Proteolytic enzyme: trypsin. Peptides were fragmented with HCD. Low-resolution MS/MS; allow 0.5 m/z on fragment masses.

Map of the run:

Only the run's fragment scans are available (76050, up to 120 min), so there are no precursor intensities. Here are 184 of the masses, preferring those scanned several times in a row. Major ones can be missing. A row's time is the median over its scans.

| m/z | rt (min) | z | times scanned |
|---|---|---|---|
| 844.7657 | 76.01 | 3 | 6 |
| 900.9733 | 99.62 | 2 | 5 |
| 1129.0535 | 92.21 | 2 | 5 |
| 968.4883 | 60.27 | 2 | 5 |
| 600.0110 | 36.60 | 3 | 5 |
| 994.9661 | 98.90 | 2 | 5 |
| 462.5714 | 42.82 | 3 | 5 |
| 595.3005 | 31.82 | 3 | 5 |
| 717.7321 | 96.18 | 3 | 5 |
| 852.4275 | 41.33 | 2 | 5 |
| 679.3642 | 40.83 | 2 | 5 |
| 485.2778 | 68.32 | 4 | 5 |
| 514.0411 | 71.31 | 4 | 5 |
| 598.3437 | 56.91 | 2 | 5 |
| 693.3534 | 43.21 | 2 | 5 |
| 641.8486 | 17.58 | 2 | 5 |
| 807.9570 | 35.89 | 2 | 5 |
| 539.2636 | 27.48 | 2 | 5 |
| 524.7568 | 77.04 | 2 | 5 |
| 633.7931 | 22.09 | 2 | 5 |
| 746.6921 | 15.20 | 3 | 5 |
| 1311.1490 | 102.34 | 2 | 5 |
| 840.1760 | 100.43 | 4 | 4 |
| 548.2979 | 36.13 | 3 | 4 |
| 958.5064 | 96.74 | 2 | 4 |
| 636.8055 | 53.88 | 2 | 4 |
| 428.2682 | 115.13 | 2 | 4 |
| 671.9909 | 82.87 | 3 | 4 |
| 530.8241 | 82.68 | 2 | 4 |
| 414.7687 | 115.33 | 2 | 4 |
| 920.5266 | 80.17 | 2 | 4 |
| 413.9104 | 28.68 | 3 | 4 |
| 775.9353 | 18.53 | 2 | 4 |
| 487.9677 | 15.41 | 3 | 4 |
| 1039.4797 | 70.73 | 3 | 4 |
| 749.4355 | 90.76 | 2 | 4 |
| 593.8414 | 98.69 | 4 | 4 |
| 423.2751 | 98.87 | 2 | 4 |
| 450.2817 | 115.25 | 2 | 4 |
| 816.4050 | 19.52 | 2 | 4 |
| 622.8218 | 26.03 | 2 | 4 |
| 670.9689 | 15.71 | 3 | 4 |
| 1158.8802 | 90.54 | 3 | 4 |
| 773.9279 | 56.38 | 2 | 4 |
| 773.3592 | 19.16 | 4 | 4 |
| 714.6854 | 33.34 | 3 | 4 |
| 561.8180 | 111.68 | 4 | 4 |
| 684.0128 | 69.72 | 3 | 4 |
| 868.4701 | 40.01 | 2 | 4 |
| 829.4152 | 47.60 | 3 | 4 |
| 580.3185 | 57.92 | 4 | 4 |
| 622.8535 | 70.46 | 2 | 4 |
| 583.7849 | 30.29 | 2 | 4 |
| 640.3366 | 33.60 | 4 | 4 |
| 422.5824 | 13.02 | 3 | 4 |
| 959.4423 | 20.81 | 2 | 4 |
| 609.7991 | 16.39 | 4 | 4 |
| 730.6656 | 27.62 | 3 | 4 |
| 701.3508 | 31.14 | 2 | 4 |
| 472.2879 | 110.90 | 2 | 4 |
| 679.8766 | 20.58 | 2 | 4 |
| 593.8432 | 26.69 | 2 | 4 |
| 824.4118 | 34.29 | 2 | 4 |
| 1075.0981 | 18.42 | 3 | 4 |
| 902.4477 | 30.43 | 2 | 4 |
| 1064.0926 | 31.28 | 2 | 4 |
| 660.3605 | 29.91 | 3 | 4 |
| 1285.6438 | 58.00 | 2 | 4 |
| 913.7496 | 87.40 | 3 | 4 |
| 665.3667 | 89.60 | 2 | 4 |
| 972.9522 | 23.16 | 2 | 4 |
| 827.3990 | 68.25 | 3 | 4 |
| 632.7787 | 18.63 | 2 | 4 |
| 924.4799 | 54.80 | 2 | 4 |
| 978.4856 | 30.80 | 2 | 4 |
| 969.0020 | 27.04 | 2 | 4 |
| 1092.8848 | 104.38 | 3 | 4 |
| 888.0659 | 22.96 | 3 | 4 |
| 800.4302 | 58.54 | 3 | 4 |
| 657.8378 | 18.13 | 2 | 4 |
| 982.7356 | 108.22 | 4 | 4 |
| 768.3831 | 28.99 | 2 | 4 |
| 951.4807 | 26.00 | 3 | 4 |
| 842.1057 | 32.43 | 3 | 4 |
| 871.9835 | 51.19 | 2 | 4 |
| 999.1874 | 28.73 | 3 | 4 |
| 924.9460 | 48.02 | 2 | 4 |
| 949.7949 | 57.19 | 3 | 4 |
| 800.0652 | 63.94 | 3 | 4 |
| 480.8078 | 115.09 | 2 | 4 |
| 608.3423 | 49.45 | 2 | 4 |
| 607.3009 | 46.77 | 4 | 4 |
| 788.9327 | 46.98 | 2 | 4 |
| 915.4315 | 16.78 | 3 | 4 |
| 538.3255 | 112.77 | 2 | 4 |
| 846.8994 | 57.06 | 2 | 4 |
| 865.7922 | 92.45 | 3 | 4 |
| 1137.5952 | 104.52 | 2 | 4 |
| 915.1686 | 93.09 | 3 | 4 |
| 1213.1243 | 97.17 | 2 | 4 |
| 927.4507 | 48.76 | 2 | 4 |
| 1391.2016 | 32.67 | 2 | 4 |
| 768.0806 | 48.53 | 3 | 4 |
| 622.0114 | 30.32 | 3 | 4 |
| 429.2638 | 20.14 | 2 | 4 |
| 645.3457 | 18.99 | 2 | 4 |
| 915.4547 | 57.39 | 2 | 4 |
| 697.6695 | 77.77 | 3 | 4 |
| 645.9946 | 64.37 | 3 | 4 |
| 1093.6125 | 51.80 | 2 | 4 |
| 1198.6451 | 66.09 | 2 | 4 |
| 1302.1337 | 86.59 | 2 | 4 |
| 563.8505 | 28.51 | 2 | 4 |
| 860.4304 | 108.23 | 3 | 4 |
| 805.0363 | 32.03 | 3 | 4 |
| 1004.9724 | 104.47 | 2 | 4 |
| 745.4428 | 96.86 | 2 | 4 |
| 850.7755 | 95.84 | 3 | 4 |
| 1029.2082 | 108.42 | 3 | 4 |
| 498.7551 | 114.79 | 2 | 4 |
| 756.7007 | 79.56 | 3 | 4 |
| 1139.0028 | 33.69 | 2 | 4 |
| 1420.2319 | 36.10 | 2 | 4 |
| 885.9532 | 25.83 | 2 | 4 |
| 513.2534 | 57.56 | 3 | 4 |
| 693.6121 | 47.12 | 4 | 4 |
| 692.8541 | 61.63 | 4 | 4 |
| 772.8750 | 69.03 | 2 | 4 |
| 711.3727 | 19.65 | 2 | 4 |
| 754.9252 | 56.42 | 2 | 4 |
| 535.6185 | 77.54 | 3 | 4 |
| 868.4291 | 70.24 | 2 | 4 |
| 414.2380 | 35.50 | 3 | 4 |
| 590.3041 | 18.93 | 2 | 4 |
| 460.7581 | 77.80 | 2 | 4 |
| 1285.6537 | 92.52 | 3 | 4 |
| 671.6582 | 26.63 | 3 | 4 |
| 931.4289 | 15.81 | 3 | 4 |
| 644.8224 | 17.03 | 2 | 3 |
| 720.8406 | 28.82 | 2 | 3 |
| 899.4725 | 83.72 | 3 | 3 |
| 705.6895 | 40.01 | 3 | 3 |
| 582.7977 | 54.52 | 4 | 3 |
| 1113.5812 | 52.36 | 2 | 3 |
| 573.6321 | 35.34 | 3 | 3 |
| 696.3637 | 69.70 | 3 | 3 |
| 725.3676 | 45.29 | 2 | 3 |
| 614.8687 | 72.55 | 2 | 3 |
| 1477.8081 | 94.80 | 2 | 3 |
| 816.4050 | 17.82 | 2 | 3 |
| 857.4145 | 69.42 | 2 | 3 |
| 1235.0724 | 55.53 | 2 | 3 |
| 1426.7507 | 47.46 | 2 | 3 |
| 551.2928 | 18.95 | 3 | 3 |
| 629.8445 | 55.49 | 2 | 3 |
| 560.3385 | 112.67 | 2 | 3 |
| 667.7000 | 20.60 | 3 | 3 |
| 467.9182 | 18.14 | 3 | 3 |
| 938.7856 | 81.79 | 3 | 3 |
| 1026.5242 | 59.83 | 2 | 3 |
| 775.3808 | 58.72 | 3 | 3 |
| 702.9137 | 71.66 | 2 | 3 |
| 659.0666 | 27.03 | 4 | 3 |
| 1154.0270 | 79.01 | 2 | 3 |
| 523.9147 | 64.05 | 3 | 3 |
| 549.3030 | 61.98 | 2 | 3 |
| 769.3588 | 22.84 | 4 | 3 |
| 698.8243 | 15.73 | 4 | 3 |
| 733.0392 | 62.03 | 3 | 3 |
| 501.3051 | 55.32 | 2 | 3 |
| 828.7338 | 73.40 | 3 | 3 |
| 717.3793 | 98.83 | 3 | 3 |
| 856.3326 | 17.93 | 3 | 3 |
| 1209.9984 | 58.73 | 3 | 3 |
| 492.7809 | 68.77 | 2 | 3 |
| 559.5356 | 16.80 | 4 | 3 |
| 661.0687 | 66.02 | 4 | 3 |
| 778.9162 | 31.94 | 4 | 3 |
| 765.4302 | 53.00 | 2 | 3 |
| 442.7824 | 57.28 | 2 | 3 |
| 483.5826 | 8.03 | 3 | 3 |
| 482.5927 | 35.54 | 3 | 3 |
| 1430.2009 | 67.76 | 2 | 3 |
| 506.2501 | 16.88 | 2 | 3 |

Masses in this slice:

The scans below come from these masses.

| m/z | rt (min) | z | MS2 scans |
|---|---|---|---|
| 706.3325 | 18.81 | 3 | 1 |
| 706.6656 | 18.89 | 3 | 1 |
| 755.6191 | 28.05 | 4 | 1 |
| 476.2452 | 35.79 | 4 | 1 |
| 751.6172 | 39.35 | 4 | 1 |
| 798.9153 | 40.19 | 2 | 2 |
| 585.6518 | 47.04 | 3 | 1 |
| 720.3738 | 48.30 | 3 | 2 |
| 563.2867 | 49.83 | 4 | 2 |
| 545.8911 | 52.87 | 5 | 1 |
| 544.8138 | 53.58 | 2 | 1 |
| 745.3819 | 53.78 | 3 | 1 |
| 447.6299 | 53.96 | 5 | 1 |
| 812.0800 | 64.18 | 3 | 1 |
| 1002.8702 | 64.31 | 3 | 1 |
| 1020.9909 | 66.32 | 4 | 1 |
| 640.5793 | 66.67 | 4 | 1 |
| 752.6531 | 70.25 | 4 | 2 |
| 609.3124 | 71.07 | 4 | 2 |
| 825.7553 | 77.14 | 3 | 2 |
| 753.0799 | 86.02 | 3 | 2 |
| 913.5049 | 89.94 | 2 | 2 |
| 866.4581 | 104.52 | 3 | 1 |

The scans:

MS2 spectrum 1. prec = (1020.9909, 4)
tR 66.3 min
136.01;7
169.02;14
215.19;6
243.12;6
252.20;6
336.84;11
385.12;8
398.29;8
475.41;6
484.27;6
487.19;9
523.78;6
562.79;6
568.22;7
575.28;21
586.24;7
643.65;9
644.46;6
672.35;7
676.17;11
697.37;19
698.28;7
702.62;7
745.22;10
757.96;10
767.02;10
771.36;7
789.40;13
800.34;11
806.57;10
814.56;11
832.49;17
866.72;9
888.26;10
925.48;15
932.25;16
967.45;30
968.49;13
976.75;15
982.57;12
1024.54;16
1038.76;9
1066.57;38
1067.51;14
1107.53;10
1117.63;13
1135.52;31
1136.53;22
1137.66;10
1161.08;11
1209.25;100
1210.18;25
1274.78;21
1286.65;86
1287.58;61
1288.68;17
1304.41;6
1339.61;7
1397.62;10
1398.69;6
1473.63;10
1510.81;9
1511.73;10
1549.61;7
Proposed sequence: RPSYAPPPTPAPATQMPSTPGFVGYNPYSHLAYNNYR picked at isotope +1
Confidence: 45%
Competing matches: RPSYAPPPTPAPATQMPSTPGFVGYN(deam)PYSHLAYNNYR (prob. 10%); RPSYAPPPTPAPATQ(deam)MPSTPGFVGYNPYSHLAYNNYR (prob. 5%); another sequence or form (prob. 40%)
Assigned peaks (top candidate): y21(2+) 1209.25, b13-NH3 1286.65, b13-NH3 13C 1287.58, y18(2+) 1066.57, b11 1135.52, b9 967.45, b11 13C 1136.53, y22(2+) 1274.78, b5 575.28, b16(2+) 832.49, b9 13C 968.49, y26(3+) 982.57, b6(2+) 336.84, y6 800.34, y11 1397.62, y19(3+) 745.22, b15(2+) 767.02, y21(3+) 806.57, a11 1107.53, y12 1511.73, y26(2+) 1473.63, b4-NH3 487.19, y28(3+) 1038.76, b7(2+) 385.12, b11(2+) 568.22, Imm-Y 136.01, b6 672.35, b9(2+) 484.27, y11 13C 1398.69

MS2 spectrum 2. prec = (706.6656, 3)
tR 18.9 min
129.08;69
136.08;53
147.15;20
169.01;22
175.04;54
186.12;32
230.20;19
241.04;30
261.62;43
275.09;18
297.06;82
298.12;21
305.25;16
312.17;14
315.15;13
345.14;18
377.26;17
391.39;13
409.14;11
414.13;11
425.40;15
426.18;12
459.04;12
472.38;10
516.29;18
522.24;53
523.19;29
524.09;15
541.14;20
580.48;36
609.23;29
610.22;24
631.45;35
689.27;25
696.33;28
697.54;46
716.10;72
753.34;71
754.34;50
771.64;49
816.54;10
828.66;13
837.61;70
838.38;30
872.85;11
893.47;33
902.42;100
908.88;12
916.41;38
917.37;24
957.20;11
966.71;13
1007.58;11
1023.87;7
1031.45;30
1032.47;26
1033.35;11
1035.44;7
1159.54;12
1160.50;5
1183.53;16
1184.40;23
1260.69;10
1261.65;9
Proposed sequence: EGQEDQGLTKDYGSSPLHR picked at isotope +1
Confidence: 45%
Competing matches: EGQEDQ(deam)GLTKDYGSSPLHR (prob. 35%); another sequence or form (prob. 20%)
Deamidation and a 13C precursor both add about 1 Da.
Assigned peaks (top candidate): y16(2+) 902.42, b3-H2O 297.06, y13(2+) 716.10, y7 753.34, y15(2+) 837.61, y1 175.04, Imm-Y 136.08, y4 522.24, y4(2+) 261.62, y8 916.41, y10(2+) 580.48, y9 1031.45, y5 609.23, y6 696.33, y8 13C 917.37, b2-H2O 169.01, b5-H2O 541.14, y9(2+) 516.29, y7(2+) 377.26, y5(2+) 305.25, y2 312.17, b3 315.15, y10 1159.54, y11 1260.69, y11 13C 1261.65, y10 13C 1160.50

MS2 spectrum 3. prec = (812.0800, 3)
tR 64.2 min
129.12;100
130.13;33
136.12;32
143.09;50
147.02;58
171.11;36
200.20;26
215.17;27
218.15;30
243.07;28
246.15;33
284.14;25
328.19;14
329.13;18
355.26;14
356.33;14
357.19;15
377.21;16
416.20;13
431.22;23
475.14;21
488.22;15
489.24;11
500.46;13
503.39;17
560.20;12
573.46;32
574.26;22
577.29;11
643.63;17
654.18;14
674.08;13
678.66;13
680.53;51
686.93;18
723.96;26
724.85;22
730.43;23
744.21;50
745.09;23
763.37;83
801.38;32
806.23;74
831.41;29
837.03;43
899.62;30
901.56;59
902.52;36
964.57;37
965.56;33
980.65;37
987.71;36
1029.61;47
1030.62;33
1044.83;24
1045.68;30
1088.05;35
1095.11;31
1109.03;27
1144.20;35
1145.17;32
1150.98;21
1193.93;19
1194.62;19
Proposed sequence: FGGN(deam)EKQALELPRELFEEQAK
Confidence: 85%
Competing matches: FGGNEKQ(deam)ALELPRELFEEQAK (prob. 10%)
The fragments leave the site open.
Assigned peaks (top candidate): y1-H2O 129.12, y20(3+) or b20(3+) 763.37, precursor-H2O(3+) 806.23, y1 147.02, y11(2+) 680.53, y17(2+) 1029.61, y14(2+) 837.03, b17(2+) 980.65, y20(2+) 1144.20, y13(2+) 801.38, y2 218.15, b19(2+) 1109.03, y2-H2O 200.20, b18(2+) 1044.83, y4 475.14, y3-NH3 329.13, y17(3+) 686.93, b12(2+) 643.63, b4 377.21, b5-H2O 488.22, y3-H2O 328.19, b17(3+) 654.18

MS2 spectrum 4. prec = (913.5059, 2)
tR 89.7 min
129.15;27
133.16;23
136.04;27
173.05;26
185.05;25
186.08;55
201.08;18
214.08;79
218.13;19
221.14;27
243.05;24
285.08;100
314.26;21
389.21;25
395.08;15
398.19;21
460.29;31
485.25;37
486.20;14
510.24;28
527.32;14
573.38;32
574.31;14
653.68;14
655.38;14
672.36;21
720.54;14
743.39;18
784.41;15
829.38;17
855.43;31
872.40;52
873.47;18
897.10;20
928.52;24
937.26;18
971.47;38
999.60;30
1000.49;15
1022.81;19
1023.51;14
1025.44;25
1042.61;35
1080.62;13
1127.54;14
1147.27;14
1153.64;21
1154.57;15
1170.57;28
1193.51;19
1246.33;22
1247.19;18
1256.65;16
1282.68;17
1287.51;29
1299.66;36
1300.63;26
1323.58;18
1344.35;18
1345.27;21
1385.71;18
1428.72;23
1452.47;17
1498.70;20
Proposed sequence: NVALEEQAVEAVLAK(carb)AK
Confidence: 90%
Assigned peaks: b3 285.08, b2 214.08, a2 186.08, y8 872.40, y9 971.47, y12 1299.66, y10 1042.61, y5 573.38, y4 460.29, b8 855.43, y11 1170.57, b5-NH3 510.24, y1-H2O 129.15, y12 13C 1300.63, y3 389.21, y13 1428.72, y11-NH3 1153.64, b4 398.19, y6 672.36, y2 218.13, y8 13C 873.47, y2-NH3 201.08, y7 743.39, y12-NH3 1282.68, b11 1154.57, b7 784.41, y6-NH3 655.38, b5 527.32, y5 13C 574.31

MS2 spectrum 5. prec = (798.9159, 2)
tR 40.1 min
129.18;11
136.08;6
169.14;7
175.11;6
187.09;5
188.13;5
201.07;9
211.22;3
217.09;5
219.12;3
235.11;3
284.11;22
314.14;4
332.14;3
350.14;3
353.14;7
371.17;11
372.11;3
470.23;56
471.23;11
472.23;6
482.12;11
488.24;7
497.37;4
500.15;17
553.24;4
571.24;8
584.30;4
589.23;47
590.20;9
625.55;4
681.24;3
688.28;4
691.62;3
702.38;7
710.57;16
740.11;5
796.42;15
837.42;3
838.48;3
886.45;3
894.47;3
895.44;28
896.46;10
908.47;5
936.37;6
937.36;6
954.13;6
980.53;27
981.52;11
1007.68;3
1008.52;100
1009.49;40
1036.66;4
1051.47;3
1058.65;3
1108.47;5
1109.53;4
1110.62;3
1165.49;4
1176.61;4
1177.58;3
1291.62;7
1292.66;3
Proposed sequence: RIVQSPDVIPADSEA
Confidence: 99%
Assigned peaks: b9 1008.52, y6 589.23, b9 13C 1009.49, b8 895.44, a9 980.53, b7 796.42, a1 129.18, b8 13C 896.46, y6 13C 590.20, y2-H2O 201.07, y6-H2O 571.24, b12 1291.62, y7 702.38, b4 497.37, b11 1176.61, b5 584.30, y2 219.12, b12 13C 1292.66, b11 13C 1177.58

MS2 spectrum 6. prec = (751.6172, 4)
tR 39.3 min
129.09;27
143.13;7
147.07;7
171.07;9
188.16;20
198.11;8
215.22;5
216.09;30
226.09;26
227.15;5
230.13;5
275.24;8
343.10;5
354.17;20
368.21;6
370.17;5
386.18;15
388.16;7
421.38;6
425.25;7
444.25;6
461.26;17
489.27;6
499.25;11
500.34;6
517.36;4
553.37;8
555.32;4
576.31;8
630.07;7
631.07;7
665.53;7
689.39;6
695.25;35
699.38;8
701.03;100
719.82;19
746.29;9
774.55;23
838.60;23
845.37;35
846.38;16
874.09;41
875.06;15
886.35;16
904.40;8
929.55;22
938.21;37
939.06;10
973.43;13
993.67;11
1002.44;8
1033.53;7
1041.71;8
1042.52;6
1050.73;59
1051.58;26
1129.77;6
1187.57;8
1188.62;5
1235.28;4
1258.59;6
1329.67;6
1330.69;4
Proposed sequence: NTSTINN(deam)GTPQQAQSMAATIKPGDDWKK
Confidence: 85%
Competing matches: NTSTIN(deam)NGTPQQAQSMAATIKPGDDWKK (prob. 5%)
The fragments leave the site open.
Assigned peaks (top candidate): y19(3+) 701.03, y19(2+) 1050.73, y16(2+) 874.09, y17(2+) 938.21, y7 845.37, b2 216.09, y1-H2O 129.09, y14(2+) 774.55, y15(2+) 838.60, a2 188.16, b14-H2O(2+) 719.82, y3 461.26, y7 13C 846.38, b9-H2O 886.35, b4-H2O 386.18, y8 973.43, b5-H2O 499.25, b7 746.29, b9 904.40, y4 576.31, y10 1187.57, y18(2+) 1002.44, b2-H2O 198.11, y12(2+) 665.53, y1 147.07, y11(2+) 630.07, y11 1258.59, y3-NH3 444.25, y12 1329.67, a5 489.27, y10 13C 1188.62, b5 517.36, y12 13C 1330.69

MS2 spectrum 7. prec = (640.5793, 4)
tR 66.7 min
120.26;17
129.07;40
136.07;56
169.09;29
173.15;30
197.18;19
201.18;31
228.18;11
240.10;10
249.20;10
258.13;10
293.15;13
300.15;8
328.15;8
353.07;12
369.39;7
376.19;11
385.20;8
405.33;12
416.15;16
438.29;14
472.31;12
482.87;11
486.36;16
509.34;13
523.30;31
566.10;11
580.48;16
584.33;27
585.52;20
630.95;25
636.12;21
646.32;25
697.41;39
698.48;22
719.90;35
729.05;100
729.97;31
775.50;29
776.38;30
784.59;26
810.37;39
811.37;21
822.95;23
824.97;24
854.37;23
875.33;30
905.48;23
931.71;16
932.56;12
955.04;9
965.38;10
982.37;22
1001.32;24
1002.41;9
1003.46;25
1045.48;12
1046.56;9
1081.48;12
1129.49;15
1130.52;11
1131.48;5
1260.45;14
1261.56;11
Proposed sequence: AKGVEVIIYEPVMKEDSFFNSR picked at isotope +1
Confidence: 90%
Assigned peaks: y12(2+) 729.05, Imm-Y 136.07, b3(2+) 129.07, b8 810.37, b7 697.41, y12-H2O(2+) 719.90, y4 523.30, y14(2+) 875.33, b6 584.33, y10(2+) 630.95, y8 1001.32, y7-H2O 854.37, b7 13C 698.48, b8 13C 811.37, precursor-H2O(4+) 636.12, y12(3+) 486.36, y15(2+) 931.71, y9 1129.49, y10 1260.45, y3 376.19, y9 13C 1130.52, y10 13C 1261.56, b3-NH3 240.10, y8 13C 1002.41, a4 328.15

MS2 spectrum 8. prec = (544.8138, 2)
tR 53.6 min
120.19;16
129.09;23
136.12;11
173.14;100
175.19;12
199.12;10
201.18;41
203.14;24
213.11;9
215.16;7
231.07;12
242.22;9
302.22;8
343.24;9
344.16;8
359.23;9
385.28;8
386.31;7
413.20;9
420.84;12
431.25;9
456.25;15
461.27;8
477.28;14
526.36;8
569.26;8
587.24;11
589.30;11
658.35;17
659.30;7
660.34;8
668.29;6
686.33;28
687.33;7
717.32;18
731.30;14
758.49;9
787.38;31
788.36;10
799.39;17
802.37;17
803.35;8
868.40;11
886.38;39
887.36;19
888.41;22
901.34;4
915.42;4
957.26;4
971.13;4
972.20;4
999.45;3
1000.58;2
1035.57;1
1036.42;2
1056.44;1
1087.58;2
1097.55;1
Proposed sequence: SLTEIKDVLA
Confidence: 99%
Assigned peaks: a2 173.14, b2 201.18, b8 886.38, y7 787.38, y2 203.14, y8 888.41, b8 13C 887.36, y6 658.35, b8-H2O 868.40, y7 13C 788.36, b4-H2O 413.20, b4 431.25, y6 13C 659.30, b9 999.45, b9 13C 1000.58

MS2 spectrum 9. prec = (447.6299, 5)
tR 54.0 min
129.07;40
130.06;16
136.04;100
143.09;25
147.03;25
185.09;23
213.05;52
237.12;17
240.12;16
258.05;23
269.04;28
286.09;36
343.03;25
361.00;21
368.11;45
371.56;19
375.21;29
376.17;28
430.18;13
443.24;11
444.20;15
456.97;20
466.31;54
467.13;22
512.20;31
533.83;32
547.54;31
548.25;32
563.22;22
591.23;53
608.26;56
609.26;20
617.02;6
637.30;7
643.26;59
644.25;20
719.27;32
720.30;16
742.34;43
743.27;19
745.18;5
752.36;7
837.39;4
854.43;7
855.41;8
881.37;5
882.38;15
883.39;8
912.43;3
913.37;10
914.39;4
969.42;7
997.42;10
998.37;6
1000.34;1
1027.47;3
Proposed sequence: RDATFKPDYLDGLVMHVEK
Confidence: 99%
Assigned peaks: Imm-Y 136.04, y5 643.26, b8(2+) 466.31, b5 591.23, y6 742.34, a1 or y1-H2O 129.07, b9(2+) 548.25, b6 719.27, y4 512.20, y3 375.21, y1 147.03, b3 343.03, y2-H2O 258.05, a5 563.22, y5 13C 644.25, y6 13C 743.27, y6(2+) 371.56, b6 13C 720.30, b4 444.20, b8-H2O 913.37, y7 855.41, y7-H2O 837.39, y8 912.43, y9 1027.47

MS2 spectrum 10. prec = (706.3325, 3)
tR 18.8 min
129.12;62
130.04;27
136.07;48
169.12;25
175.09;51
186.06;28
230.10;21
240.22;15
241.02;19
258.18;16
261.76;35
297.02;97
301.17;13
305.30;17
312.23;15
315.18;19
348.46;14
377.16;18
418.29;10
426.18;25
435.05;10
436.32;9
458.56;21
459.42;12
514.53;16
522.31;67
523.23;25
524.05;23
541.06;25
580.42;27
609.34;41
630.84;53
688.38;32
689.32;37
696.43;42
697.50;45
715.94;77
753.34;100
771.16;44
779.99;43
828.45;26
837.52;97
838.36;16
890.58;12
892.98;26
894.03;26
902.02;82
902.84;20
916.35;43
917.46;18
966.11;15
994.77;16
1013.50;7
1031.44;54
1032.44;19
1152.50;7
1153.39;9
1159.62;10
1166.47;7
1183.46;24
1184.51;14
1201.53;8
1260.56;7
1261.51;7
Proposed sequence: EGQEDQGLTKDYGSSPLHR
Confidence: 99%
Assigned peaks: y7 753.34, y15(2+) 837.52, y16(2+) 902.02, y13(2+) 715.94, y4 522.31, y9 1031.44, y11(2+) 630.84, y1 175.09, Imm-Y 136.07, y8 916.35, y14(2+) 779.99, y6 696.43, y5 609.34, y4(2+) 261.76, y10(2+) 580.42, y15-H2O(2+) 828.45, y16-H2O(2+) 892.98, y4 13C 523.23, b4-H2O 426.18, b2-H2O 169.12, b11-H2O 1183.46, y12(3+) or y8(2+) 458.56, b3 315.18, y9 13C 1032.44, y7(2+) 377.16, y8 13C 917.46, y5(2+) 305.30, y18(2+) 994.77, y17(2+) 966.11, y2 312.23, b11-H2O 13C 1184.51, y10 1159.62, b11 1201.53, y11 1260.56, y9-H2O 1013.50

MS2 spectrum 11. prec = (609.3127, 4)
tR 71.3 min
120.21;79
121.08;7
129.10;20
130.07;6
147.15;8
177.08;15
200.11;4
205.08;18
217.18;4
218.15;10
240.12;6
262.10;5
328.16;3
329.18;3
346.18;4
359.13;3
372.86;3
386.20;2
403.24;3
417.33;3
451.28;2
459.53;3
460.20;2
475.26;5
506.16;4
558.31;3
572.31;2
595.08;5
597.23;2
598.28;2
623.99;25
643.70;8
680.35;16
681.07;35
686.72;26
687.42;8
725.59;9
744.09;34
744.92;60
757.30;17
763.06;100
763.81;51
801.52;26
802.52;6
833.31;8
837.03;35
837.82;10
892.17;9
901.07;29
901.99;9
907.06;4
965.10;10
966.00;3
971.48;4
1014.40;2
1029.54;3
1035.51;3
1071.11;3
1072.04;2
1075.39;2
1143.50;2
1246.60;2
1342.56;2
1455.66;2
The same neutral mass as scan 3, at another charge, but 7 min later. The peaks in common include scan 3's y1, y2, y4, y11(2+), y13(2+), y14(2+), y17(2+) and y17(3+).
Proposed sequence: FGGN(deam)EKQALELPRELFEEQAK
Confidence: 98%
Assigned peaks: y20(3+) 763.06, Imm-F 120.21, y12(2+) 744.92, y14(2+) 837.03, y19(3+) 744.09, y15(2+) 901.07, y17(3+) 686.72, y13(2+) 801.52, y10(2+) 623.99, y1-H2O 129.10, b2 205.08, y11(2+) 680.35, a2 177.08, y16(2+) 965.10, y2 218.15, y15-H2O(2+) 892.17, y1 147.15, b8 833.31, b3 262.10, y4 475.26, b17-H2O(2+) 971.48, b16-H2O(2+) 907.06, y3 346.18, b5 506.16, y2-H2O 200.11, y3-NH3 329.18, y3-H2O 328.16, b8(2+) 417.33, y17(2+) 1029.54, b4-H2O 359.13, y10 1246.60, b10 1075.39

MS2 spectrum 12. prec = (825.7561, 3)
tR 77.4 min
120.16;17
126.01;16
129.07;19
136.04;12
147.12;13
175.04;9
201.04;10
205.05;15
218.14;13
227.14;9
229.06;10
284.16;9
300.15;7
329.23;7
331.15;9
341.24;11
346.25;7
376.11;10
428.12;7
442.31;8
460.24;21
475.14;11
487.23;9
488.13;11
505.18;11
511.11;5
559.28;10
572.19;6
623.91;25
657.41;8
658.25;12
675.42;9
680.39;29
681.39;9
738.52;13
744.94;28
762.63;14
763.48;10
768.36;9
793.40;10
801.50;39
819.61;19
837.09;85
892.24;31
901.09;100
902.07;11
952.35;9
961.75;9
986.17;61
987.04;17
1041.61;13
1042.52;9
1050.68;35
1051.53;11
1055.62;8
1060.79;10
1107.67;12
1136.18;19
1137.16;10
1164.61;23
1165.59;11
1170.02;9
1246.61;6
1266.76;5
Relative to scan 11, this peptide measures about 41.02 Da heavier. The peaks in common include that scan's y4, y10, y10(2+), y11(2+), y12(2+), y13(2+), y14(2+) and y15(2+).
Proposed sequence: FGGNEK(ac)QALELPRELFEEQAK
Confidence: 90%
Assigned peaks: y15(2+) 901.09, y14(2+) 837.09, y16(2+) 986.17, y13(2+) 801.50, y17(2+) 1050.68, y15-H2O(2+) 892.24, y11(2+) 680.39, y12(2+) 744.94, y10(2+) 623.91, y20(2+) 1164.61, y19(2+) 1136.18, y1-H2O 129.07, Imm-F 120.16, b2 205.05, y2 218.14, y1 147.12, y18(2+) 1107.67, b6-NH3 658.25, b5 505.18, b5-NH3 488.13, y4 475.14, y2-NH3 201.04, b4 376.11, b5-H2O 487.23, b6 675.42, y3 346.25, y3-NH3 329.23, y10 1246.61

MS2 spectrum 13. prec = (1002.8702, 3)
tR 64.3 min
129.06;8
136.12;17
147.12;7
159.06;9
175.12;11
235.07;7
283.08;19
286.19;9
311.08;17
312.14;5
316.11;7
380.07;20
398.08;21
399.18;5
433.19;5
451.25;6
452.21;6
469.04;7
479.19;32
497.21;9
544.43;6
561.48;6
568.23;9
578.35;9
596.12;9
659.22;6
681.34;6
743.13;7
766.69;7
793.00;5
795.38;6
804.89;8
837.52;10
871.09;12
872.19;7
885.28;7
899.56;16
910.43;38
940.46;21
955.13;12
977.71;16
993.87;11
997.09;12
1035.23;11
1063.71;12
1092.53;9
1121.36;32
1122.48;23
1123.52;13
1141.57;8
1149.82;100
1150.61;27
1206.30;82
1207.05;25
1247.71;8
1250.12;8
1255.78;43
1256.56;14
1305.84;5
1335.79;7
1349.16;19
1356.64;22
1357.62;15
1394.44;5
Proposed sequence: YFSVVIGGDDVQNKKPHPDPLLLVAER
Confidence: 99%
Assigned peaks: y21(2+) 1149.82, y22(2+) 1206.30, y23(2+) 1255.78, y8 910.43, b4-H2O 479.19, y20(2+) 1121.36, y12 1356.64, b3 398.08, b3-H2O 380.07, y25(2+) 1349.16, a2 283.08, b2 311.08, y25(3+) 899.56, y17(2+) 977.71, y12 13C 1357.62, precursor-H2O(3+) 997.09, y1 175.12, y18(2+) 1035.23, y23(3+) 837.52, y19(2+) 1092.53, b5 596.12, a5 568.23, b4 497.21, y13(2+) 743.13, y21(3+) 766.69, a6 681.34, b3 13C 399.18, b13 1394.44

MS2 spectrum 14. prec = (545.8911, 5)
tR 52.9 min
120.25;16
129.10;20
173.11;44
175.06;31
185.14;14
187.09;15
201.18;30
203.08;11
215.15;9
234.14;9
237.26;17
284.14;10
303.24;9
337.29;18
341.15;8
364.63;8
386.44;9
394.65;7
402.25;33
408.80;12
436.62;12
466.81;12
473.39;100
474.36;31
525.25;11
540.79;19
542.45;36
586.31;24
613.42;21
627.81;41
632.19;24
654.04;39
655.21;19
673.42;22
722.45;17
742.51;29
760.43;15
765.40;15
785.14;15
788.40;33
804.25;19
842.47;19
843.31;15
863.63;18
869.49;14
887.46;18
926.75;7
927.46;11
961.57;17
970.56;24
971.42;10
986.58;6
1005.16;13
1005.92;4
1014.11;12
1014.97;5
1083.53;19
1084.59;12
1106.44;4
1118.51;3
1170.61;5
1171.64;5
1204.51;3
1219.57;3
Proposed sequence: ISNGEGVER(cit)VFQTHSPVVDSIAVKR
Confidence: 50%
Competing matches: ISN(deam)GEGVERVFQTHSPVVDSIAVKR (prob. 30%); ISNGEGVERVFQ(deam)THSPVVDSIAVKR (prob. 5%)
The fragments leave the site open.
Assigned peaks (top candidate): y4 473.39, a2 173.11, y12(2+) 654.04, y3 402.25, y7 788.40, y1 175.06, y4 13C 474.36, b2 201.18, y20(3+) 742.51, y17(2+) 970.56, y5 586.31, y6 673.42, y10 1083.53, y15(2+) or y23(3+) 842.47, y8 887.46, y6(2+) 337.29, y4(2+) 237.26, y8-H2O 869.49, y12(3+) 436.62, y2 303.24, y7(2+) 394.65, y9 986.58, y11 1170.61, y11 13C 1171.64

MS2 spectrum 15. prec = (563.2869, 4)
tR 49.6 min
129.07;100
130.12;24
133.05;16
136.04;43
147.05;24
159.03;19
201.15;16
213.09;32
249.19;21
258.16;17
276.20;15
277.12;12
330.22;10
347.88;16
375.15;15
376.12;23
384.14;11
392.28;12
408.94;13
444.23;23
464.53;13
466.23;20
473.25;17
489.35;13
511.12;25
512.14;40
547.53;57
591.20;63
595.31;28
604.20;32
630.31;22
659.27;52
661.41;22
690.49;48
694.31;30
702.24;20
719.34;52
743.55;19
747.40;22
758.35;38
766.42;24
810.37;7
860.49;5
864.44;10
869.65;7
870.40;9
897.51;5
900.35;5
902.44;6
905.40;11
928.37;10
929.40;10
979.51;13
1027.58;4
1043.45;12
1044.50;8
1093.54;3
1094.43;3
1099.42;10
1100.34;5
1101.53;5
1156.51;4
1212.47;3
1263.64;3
Relative to scan 9, the neutral mass is about 16.01 Da heavier. Shared peaks include that scan's b4, b5, b6, b8(2+), y1, y3 and y4. Shifted by that mass: scan 9's y5 to 659.27, y6 to 758.35, y8 to 928.37, y9 to 1043.45.
Proposed sequence: RDATFKPDYLDGLVM(ox)HVEK
Confidence: 99%
Assigned peaks: a1 or y1-H2O 129.07, b5 591.20, b9(2+) 547.53, b6 719.34, y5 659.27, b12(2+) 690.49, Imm-Y 136.04, y4 512.14, y6 758.35, b10(2+) 604.20, b10-H2O(2+) 595.31, y13(2+) 766.42, y1 147.05, b4 444.23, b8(2+) 466.23, b18(3+) or b6-NH3 702.24, y2-H2O 258.16, y2 276.20, y3 375.15, b7(2+) 408.94, y9 1043.45, b16-H2O(2+) 929.40, y5(2+) 330.22, y8 928.37, b15(2+) 870.40, y9 13C 1044.50, y10 1156.51

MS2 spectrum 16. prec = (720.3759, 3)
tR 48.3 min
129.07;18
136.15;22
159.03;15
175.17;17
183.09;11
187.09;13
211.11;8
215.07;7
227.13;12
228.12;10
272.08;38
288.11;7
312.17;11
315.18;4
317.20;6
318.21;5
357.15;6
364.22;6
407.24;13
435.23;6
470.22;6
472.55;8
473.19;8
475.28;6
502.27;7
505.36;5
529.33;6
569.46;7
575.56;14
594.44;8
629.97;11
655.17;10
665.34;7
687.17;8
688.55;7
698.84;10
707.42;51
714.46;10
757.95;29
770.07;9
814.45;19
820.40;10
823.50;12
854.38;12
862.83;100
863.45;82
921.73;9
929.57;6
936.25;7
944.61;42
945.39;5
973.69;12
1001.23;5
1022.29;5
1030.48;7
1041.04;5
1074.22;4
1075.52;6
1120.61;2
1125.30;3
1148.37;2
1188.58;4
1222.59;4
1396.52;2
Proposed sequence: SAIYPLTPEQDAAARASLER
Confidence: 99%
Assigned peaks: y16(2+) 862.83, y13(2+) 707.42, y9 944.61, b3 272.08, y14(2+) 757.95, Imm-Y 136.15, y15(2+) 814.45, y1 175.17, b2 159.03, y5 575.56, a4 407.24, y16-H2O(2+) or y16-NH3(2+) 854.38, y13-NH3(2+) or y13-H2O(2+) 698.84, y11(2+) 594.44, y5(2+) 288.11, b4 435.23, y18(2+) 1001.23

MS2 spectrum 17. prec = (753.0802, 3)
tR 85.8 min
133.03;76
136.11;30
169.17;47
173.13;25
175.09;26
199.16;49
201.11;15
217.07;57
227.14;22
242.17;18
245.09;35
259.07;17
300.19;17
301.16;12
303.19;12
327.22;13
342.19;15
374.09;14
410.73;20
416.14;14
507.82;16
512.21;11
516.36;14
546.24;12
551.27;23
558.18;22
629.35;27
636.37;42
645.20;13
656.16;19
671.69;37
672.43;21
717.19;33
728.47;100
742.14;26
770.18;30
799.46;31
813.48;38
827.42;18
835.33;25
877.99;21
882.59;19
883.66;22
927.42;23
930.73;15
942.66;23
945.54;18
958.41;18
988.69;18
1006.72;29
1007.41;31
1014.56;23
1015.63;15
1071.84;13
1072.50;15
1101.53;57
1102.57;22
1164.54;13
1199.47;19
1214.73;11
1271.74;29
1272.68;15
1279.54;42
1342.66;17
Proposed sequence: (ac)-M(ox)LATLWLVGLSLPMLWAQR
Confidence: 95%
Assigned peaks: y9 1101.53, y11(2+) 636.37, y11 1271.74, y1 175.09, y14(2+) 835.33, y9(2+) 551.27, y16(2+) or b16(2+) 942.66, y8 1014.56, y9 13C 1102.57, y8(2+) 507.82, y8 13C 1015.63, y11 13C 1272.68, b3 or y3 374.09, y2 or b2 303.19, y10 1214.73

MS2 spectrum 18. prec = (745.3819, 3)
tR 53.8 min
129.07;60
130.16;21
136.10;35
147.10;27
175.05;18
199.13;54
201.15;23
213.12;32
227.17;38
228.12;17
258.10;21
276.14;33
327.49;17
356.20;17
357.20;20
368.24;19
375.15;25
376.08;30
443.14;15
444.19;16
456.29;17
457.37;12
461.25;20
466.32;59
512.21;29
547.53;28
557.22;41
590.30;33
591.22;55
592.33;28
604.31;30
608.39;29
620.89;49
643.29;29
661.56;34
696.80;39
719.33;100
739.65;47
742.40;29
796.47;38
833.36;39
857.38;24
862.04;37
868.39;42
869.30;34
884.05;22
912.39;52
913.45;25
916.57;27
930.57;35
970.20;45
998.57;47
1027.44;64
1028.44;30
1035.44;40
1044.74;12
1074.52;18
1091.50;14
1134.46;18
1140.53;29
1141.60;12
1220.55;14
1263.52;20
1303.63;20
The same neutral mass as scan 9, in a different charge state and at about the same time. Recurring here: that scan's b8(2+), y1, y3, y4, y5, y6, y8 and y9.
Proposed sequence: RDATFKPDYLDGLVMHVEK
Confidence: 99%
Assigned peaks: b6 719.33, y9 1027.44, a1 or y1-H2O 129.07, b8(2+) 466.32, b5 591.22, y8 912.39, b16(3+) 620.89, precursor-H2O(3+) 739.65, b18-H2O(2+) 1035.44, b18(3+) 696.80, b14(2+) 796.47, b15(2+) 862.04, Imm-Y 136.10, b16(2+) 930.57, b11(2+) 661.56, y2 276.14, b10(2+) 604.31, y9 13C 1028.44, y10 1140.53, y5 643.29, y6 742.40, y4 512.21, b5 13C 592.33, b9(2+) 547.53, y1 147.10, y3 375.15, y8 13C 913.45, y2-H2O 258.10, y3-H2O 357.20, y11 1303.63, b4 444.19, b18(2+) 1044.74, y10 13C 1141.60

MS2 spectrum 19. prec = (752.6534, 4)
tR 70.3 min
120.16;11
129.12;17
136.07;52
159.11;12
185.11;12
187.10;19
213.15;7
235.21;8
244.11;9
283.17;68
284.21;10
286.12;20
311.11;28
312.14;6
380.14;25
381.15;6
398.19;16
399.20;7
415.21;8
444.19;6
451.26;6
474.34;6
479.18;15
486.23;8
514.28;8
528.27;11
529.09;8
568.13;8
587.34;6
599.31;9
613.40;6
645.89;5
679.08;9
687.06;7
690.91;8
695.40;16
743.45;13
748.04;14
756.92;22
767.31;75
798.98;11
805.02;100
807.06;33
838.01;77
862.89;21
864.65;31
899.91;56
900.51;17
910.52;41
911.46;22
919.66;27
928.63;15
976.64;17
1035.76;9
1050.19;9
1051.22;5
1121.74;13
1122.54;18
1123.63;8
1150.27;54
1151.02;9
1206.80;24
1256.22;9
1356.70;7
Relative to scan 13, the neutral mass is about 1.00 Da heavier. The peaks in common include scan 13's b3, y8, y12, y20(2+), y21(2+), y23(2+), y23(3+) and y25(3+).
Proposed sequence: YFSVVIGGDDVQN(deam)KKPHPDPLLLVAER
Confidence: 80%
Competing matches: YFSVVIGGDDVQ(deam)NKKPHPDPLLLVAER (prob. 5%); another sequence or form (prob. 15%)
The fragments leave the site open.
Assigned peaks (top candidate): y22(3+) 805.02, y23(3+) 838.01, y21(3+) 767.31, a2 283.17, y25(3+) 899.91, y21(2+) 1150.27, Imm-Y 136.07, y8 910.52, y14(2+) 807.06, y15(2+) 864.65, b2 311.11, y16-H2O(2+) 919.66, b3-H2O 380.14, y22(2+) 1206.80, y8 13C 911.46, y2-H2O 286.12, y10 1122.54, b3 398.19, b4-H2O 479.18, y16(2+) 928.63, y20(2+) 1121.74, Imm-F 120.16, y12(2+) 679.08, y18(2+) 1035.76, y23(2+) 1256.22, y18(3+) 690.91, y10 13C 1123.63, y12 1356.70, y5 587.34, y4 474.34, b3-H2O 13C 381.15

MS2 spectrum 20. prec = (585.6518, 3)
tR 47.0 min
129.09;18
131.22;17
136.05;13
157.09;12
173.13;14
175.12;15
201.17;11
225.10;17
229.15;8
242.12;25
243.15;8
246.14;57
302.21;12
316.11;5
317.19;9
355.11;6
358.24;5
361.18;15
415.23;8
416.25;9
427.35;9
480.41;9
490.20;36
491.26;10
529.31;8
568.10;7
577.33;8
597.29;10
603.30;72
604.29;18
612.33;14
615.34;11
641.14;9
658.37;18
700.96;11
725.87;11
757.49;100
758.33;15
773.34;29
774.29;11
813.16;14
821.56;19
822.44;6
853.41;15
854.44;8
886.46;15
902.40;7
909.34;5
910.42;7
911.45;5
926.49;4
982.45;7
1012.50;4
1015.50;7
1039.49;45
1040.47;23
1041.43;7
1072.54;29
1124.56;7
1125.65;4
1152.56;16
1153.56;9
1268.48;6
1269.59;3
Proposed sequence: LQIK(carb)VNNEGIIEDAR
Confidence: 50%
Competing matches: another sequence or form (prob. 50%)
Assigned peaks: y13(2+) 757.49, y5 603.30, y2 246.14, b9 1039.49, y4 490.20, y7 773.34, b2 242.12, b9 13C 1040.47, y14(2+) 821.56, y5 13C 604.29, b2-NH3 225.10, b10 1152.56, y1 175.12, y3 361.18, b7 853.41, y5(2+) 302.21, y1-H2O 157.09, y7 13C 774.29, y11(2+) 615.34, y12(2+) 700.96, y4 13C 491.26, b7(2+) 427.35, b10 13C 1153.56, b7 13C 854.44, y2-NH3 229.15, y8 902.40, b8 982.45, b3 355.11

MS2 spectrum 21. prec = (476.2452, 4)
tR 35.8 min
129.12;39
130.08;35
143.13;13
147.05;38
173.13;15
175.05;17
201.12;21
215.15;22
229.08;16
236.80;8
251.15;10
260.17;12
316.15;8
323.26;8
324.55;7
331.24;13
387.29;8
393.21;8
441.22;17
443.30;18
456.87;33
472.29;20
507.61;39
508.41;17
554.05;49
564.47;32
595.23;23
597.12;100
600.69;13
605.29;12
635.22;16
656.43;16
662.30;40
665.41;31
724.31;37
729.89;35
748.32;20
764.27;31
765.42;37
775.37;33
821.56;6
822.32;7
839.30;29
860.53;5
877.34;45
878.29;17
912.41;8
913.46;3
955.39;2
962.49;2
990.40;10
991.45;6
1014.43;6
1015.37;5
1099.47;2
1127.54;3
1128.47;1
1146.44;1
Proposed sequence: LEERGYEIHISDEALK
Confidence: 99%
Assigned peaks: y15(3+) 597.12, y14(3+) 554.05, b7 877.34, y6 662.30, y1-H2O 129.12, y1 147.05, y8(2+) 456.87, y7 775.37, b9(2+) 564.47, a2 215.15, b6 748.32, b11(3+) or y4-NH3 443.30, b7 13C 878.29, y3 331.24, y2 260.17, b8 990.40, y8 912.41, b8 13C 991.45, y14-H2O(2+) 821.56, y8 13C 913.46, b9 1127.54, a8 962.49, b9 13C 1128.47

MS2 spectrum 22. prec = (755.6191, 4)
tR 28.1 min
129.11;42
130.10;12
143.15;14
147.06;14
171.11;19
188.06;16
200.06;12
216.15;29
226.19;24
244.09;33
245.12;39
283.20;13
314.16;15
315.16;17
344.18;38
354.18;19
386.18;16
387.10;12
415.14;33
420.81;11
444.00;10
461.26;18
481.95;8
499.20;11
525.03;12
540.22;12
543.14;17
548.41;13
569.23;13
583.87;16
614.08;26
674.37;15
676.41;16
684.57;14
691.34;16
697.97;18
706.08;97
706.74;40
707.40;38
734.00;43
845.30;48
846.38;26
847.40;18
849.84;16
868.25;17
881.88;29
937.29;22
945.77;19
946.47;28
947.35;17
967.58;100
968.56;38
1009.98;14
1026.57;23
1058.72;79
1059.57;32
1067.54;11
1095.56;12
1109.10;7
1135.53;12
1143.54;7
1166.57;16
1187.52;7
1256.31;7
Proposed sequence: NTSTINNGTPQQAQSM(ox)AATIKPGDDWKK picked at isotope +1
Confidence: 55%
Competing matches: NTSTINN(deam)GTPQQAQSM(ox)AATIKPGDDWKK (prob. 30%); another sequence or form (prob. 15%)
Assigned peaks (top candidate): y19(3+) 706.08, y19(2+) 1058.72, y7 or b16(2+) 845.30, y1-H2O 129.11, y16(2+) 881.88, b2 216.15, y17(2+) 945.77, y3 461.26, a2 188.06, y5 691.34, b4-H2O 386.18, y1 147.06, y18(2+) 1009.98, b5-H2O 499.20, y20(2+) 1109.10, y10 1187.52, b12 1256.31

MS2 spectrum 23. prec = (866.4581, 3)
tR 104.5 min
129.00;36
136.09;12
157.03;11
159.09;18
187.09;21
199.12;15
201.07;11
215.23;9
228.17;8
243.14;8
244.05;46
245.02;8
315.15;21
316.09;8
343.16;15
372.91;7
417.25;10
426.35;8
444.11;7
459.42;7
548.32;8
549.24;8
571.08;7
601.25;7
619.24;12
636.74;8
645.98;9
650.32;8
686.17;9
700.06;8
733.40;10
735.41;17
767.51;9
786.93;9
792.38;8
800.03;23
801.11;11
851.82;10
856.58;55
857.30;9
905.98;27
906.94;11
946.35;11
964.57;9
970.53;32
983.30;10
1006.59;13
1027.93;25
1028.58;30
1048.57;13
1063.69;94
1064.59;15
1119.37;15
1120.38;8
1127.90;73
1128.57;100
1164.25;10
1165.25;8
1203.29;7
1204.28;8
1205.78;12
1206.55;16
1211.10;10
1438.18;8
Proposed sequence: DAGVEADEVLEVVMVGGSTRVPLVR
Confidence: 99%
Assigned peaks: y20(2+) 1063.69, y21(2+) 1127.90, y16(2+) 856.58, b3 244.05, y18(2+) 970.53, y17(2+) 905.98, y19(2+) 1027.93, y15(2+) 800.03, a4 315.15, b2 187.09, a2 159.09, y14(2+) 735.41, y23(2+) 1206.55, b4 343.16, b21-H2O(2+) 1048.57, y1-H2O 157.03, y13(2+) 686.17, y12(2+) 636.74, y11(2+) 571.08, b24-H2O(2+) 1203.29

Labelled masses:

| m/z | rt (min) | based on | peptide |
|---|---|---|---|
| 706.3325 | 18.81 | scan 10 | EGQEDQGLTKDYGSSPLHR |
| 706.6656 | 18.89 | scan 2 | EGQEDQGLTKDYGSSPLHR picked at isotope +1 (only a guess) |
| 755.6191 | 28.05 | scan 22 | NTSTINNGTPQQAQSM(ox)AATIKPGDDWKK picked at isotope +1 (modification uncertain) |
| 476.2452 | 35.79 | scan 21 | LEERGYEIHISDEALK |
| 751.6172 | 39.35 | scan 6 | NTSTINN(deam)GTPQQAQSMAATIKPGDDWKK (site uncertain) |
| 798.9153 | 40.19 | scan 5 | RIVQSPDVIPADSEA |
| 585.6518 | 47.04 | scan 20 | LQIK(carb)VNNEGIIEDAR (only a guess) |
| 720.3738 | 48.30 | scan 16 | SAIYPLTPEQDAAARASLER |
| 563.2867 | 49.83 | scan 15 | RDATFKPDYLDGLVM(ox)HVEK |
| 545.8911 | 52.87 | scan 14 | ISNGEGVER(cit)VFQTHSPVVDSIAVKR (site uncertain) |
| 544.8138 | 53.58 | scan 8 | SLTEIKDVLA |
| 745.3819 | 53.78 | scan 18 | RDATFKPDYLDGLVMHVEK |
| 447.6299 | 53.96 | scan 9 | RDATFKPDYLDGLVMHVEK |
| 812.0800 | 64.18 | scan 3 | FGGN(deam)EKQALELPRELFEEQAK (site uncertain) |
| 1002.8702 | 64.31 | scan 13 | YFSVVIGGDDVQNKKPHPDPLLLVAER |
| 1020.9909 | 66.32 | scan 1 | RPSYAPPPTPAPATQMPSTPGFVGYNPYSHLAYNNYR picked at isotope +1 (only a guess) |
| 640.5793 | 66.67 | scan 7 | AKGVEVIIYEPVMKEDSFFNSR picked at isotope +1 |
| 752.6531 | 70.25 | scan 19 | YFSVVIGGDDVQN(deam)KKPHPDPLLLVAER (site uncertain) |
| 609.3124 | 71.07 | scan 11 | FGGN(deam)EKQALELPRELFEEQAK |
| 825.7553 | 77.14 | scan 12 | FGGNEK(ac)QALELPRELFEEQAK |
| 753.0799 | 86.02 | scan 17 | (ac)-M(ox)LATLWLVGLSLPMLWAQR |
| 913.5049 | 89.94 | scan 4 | NVALEEQAVEAVLAK(carb)AK |
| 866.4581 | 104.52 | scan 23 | DAGVEADEVLEVVMVGGSTRVPLVR |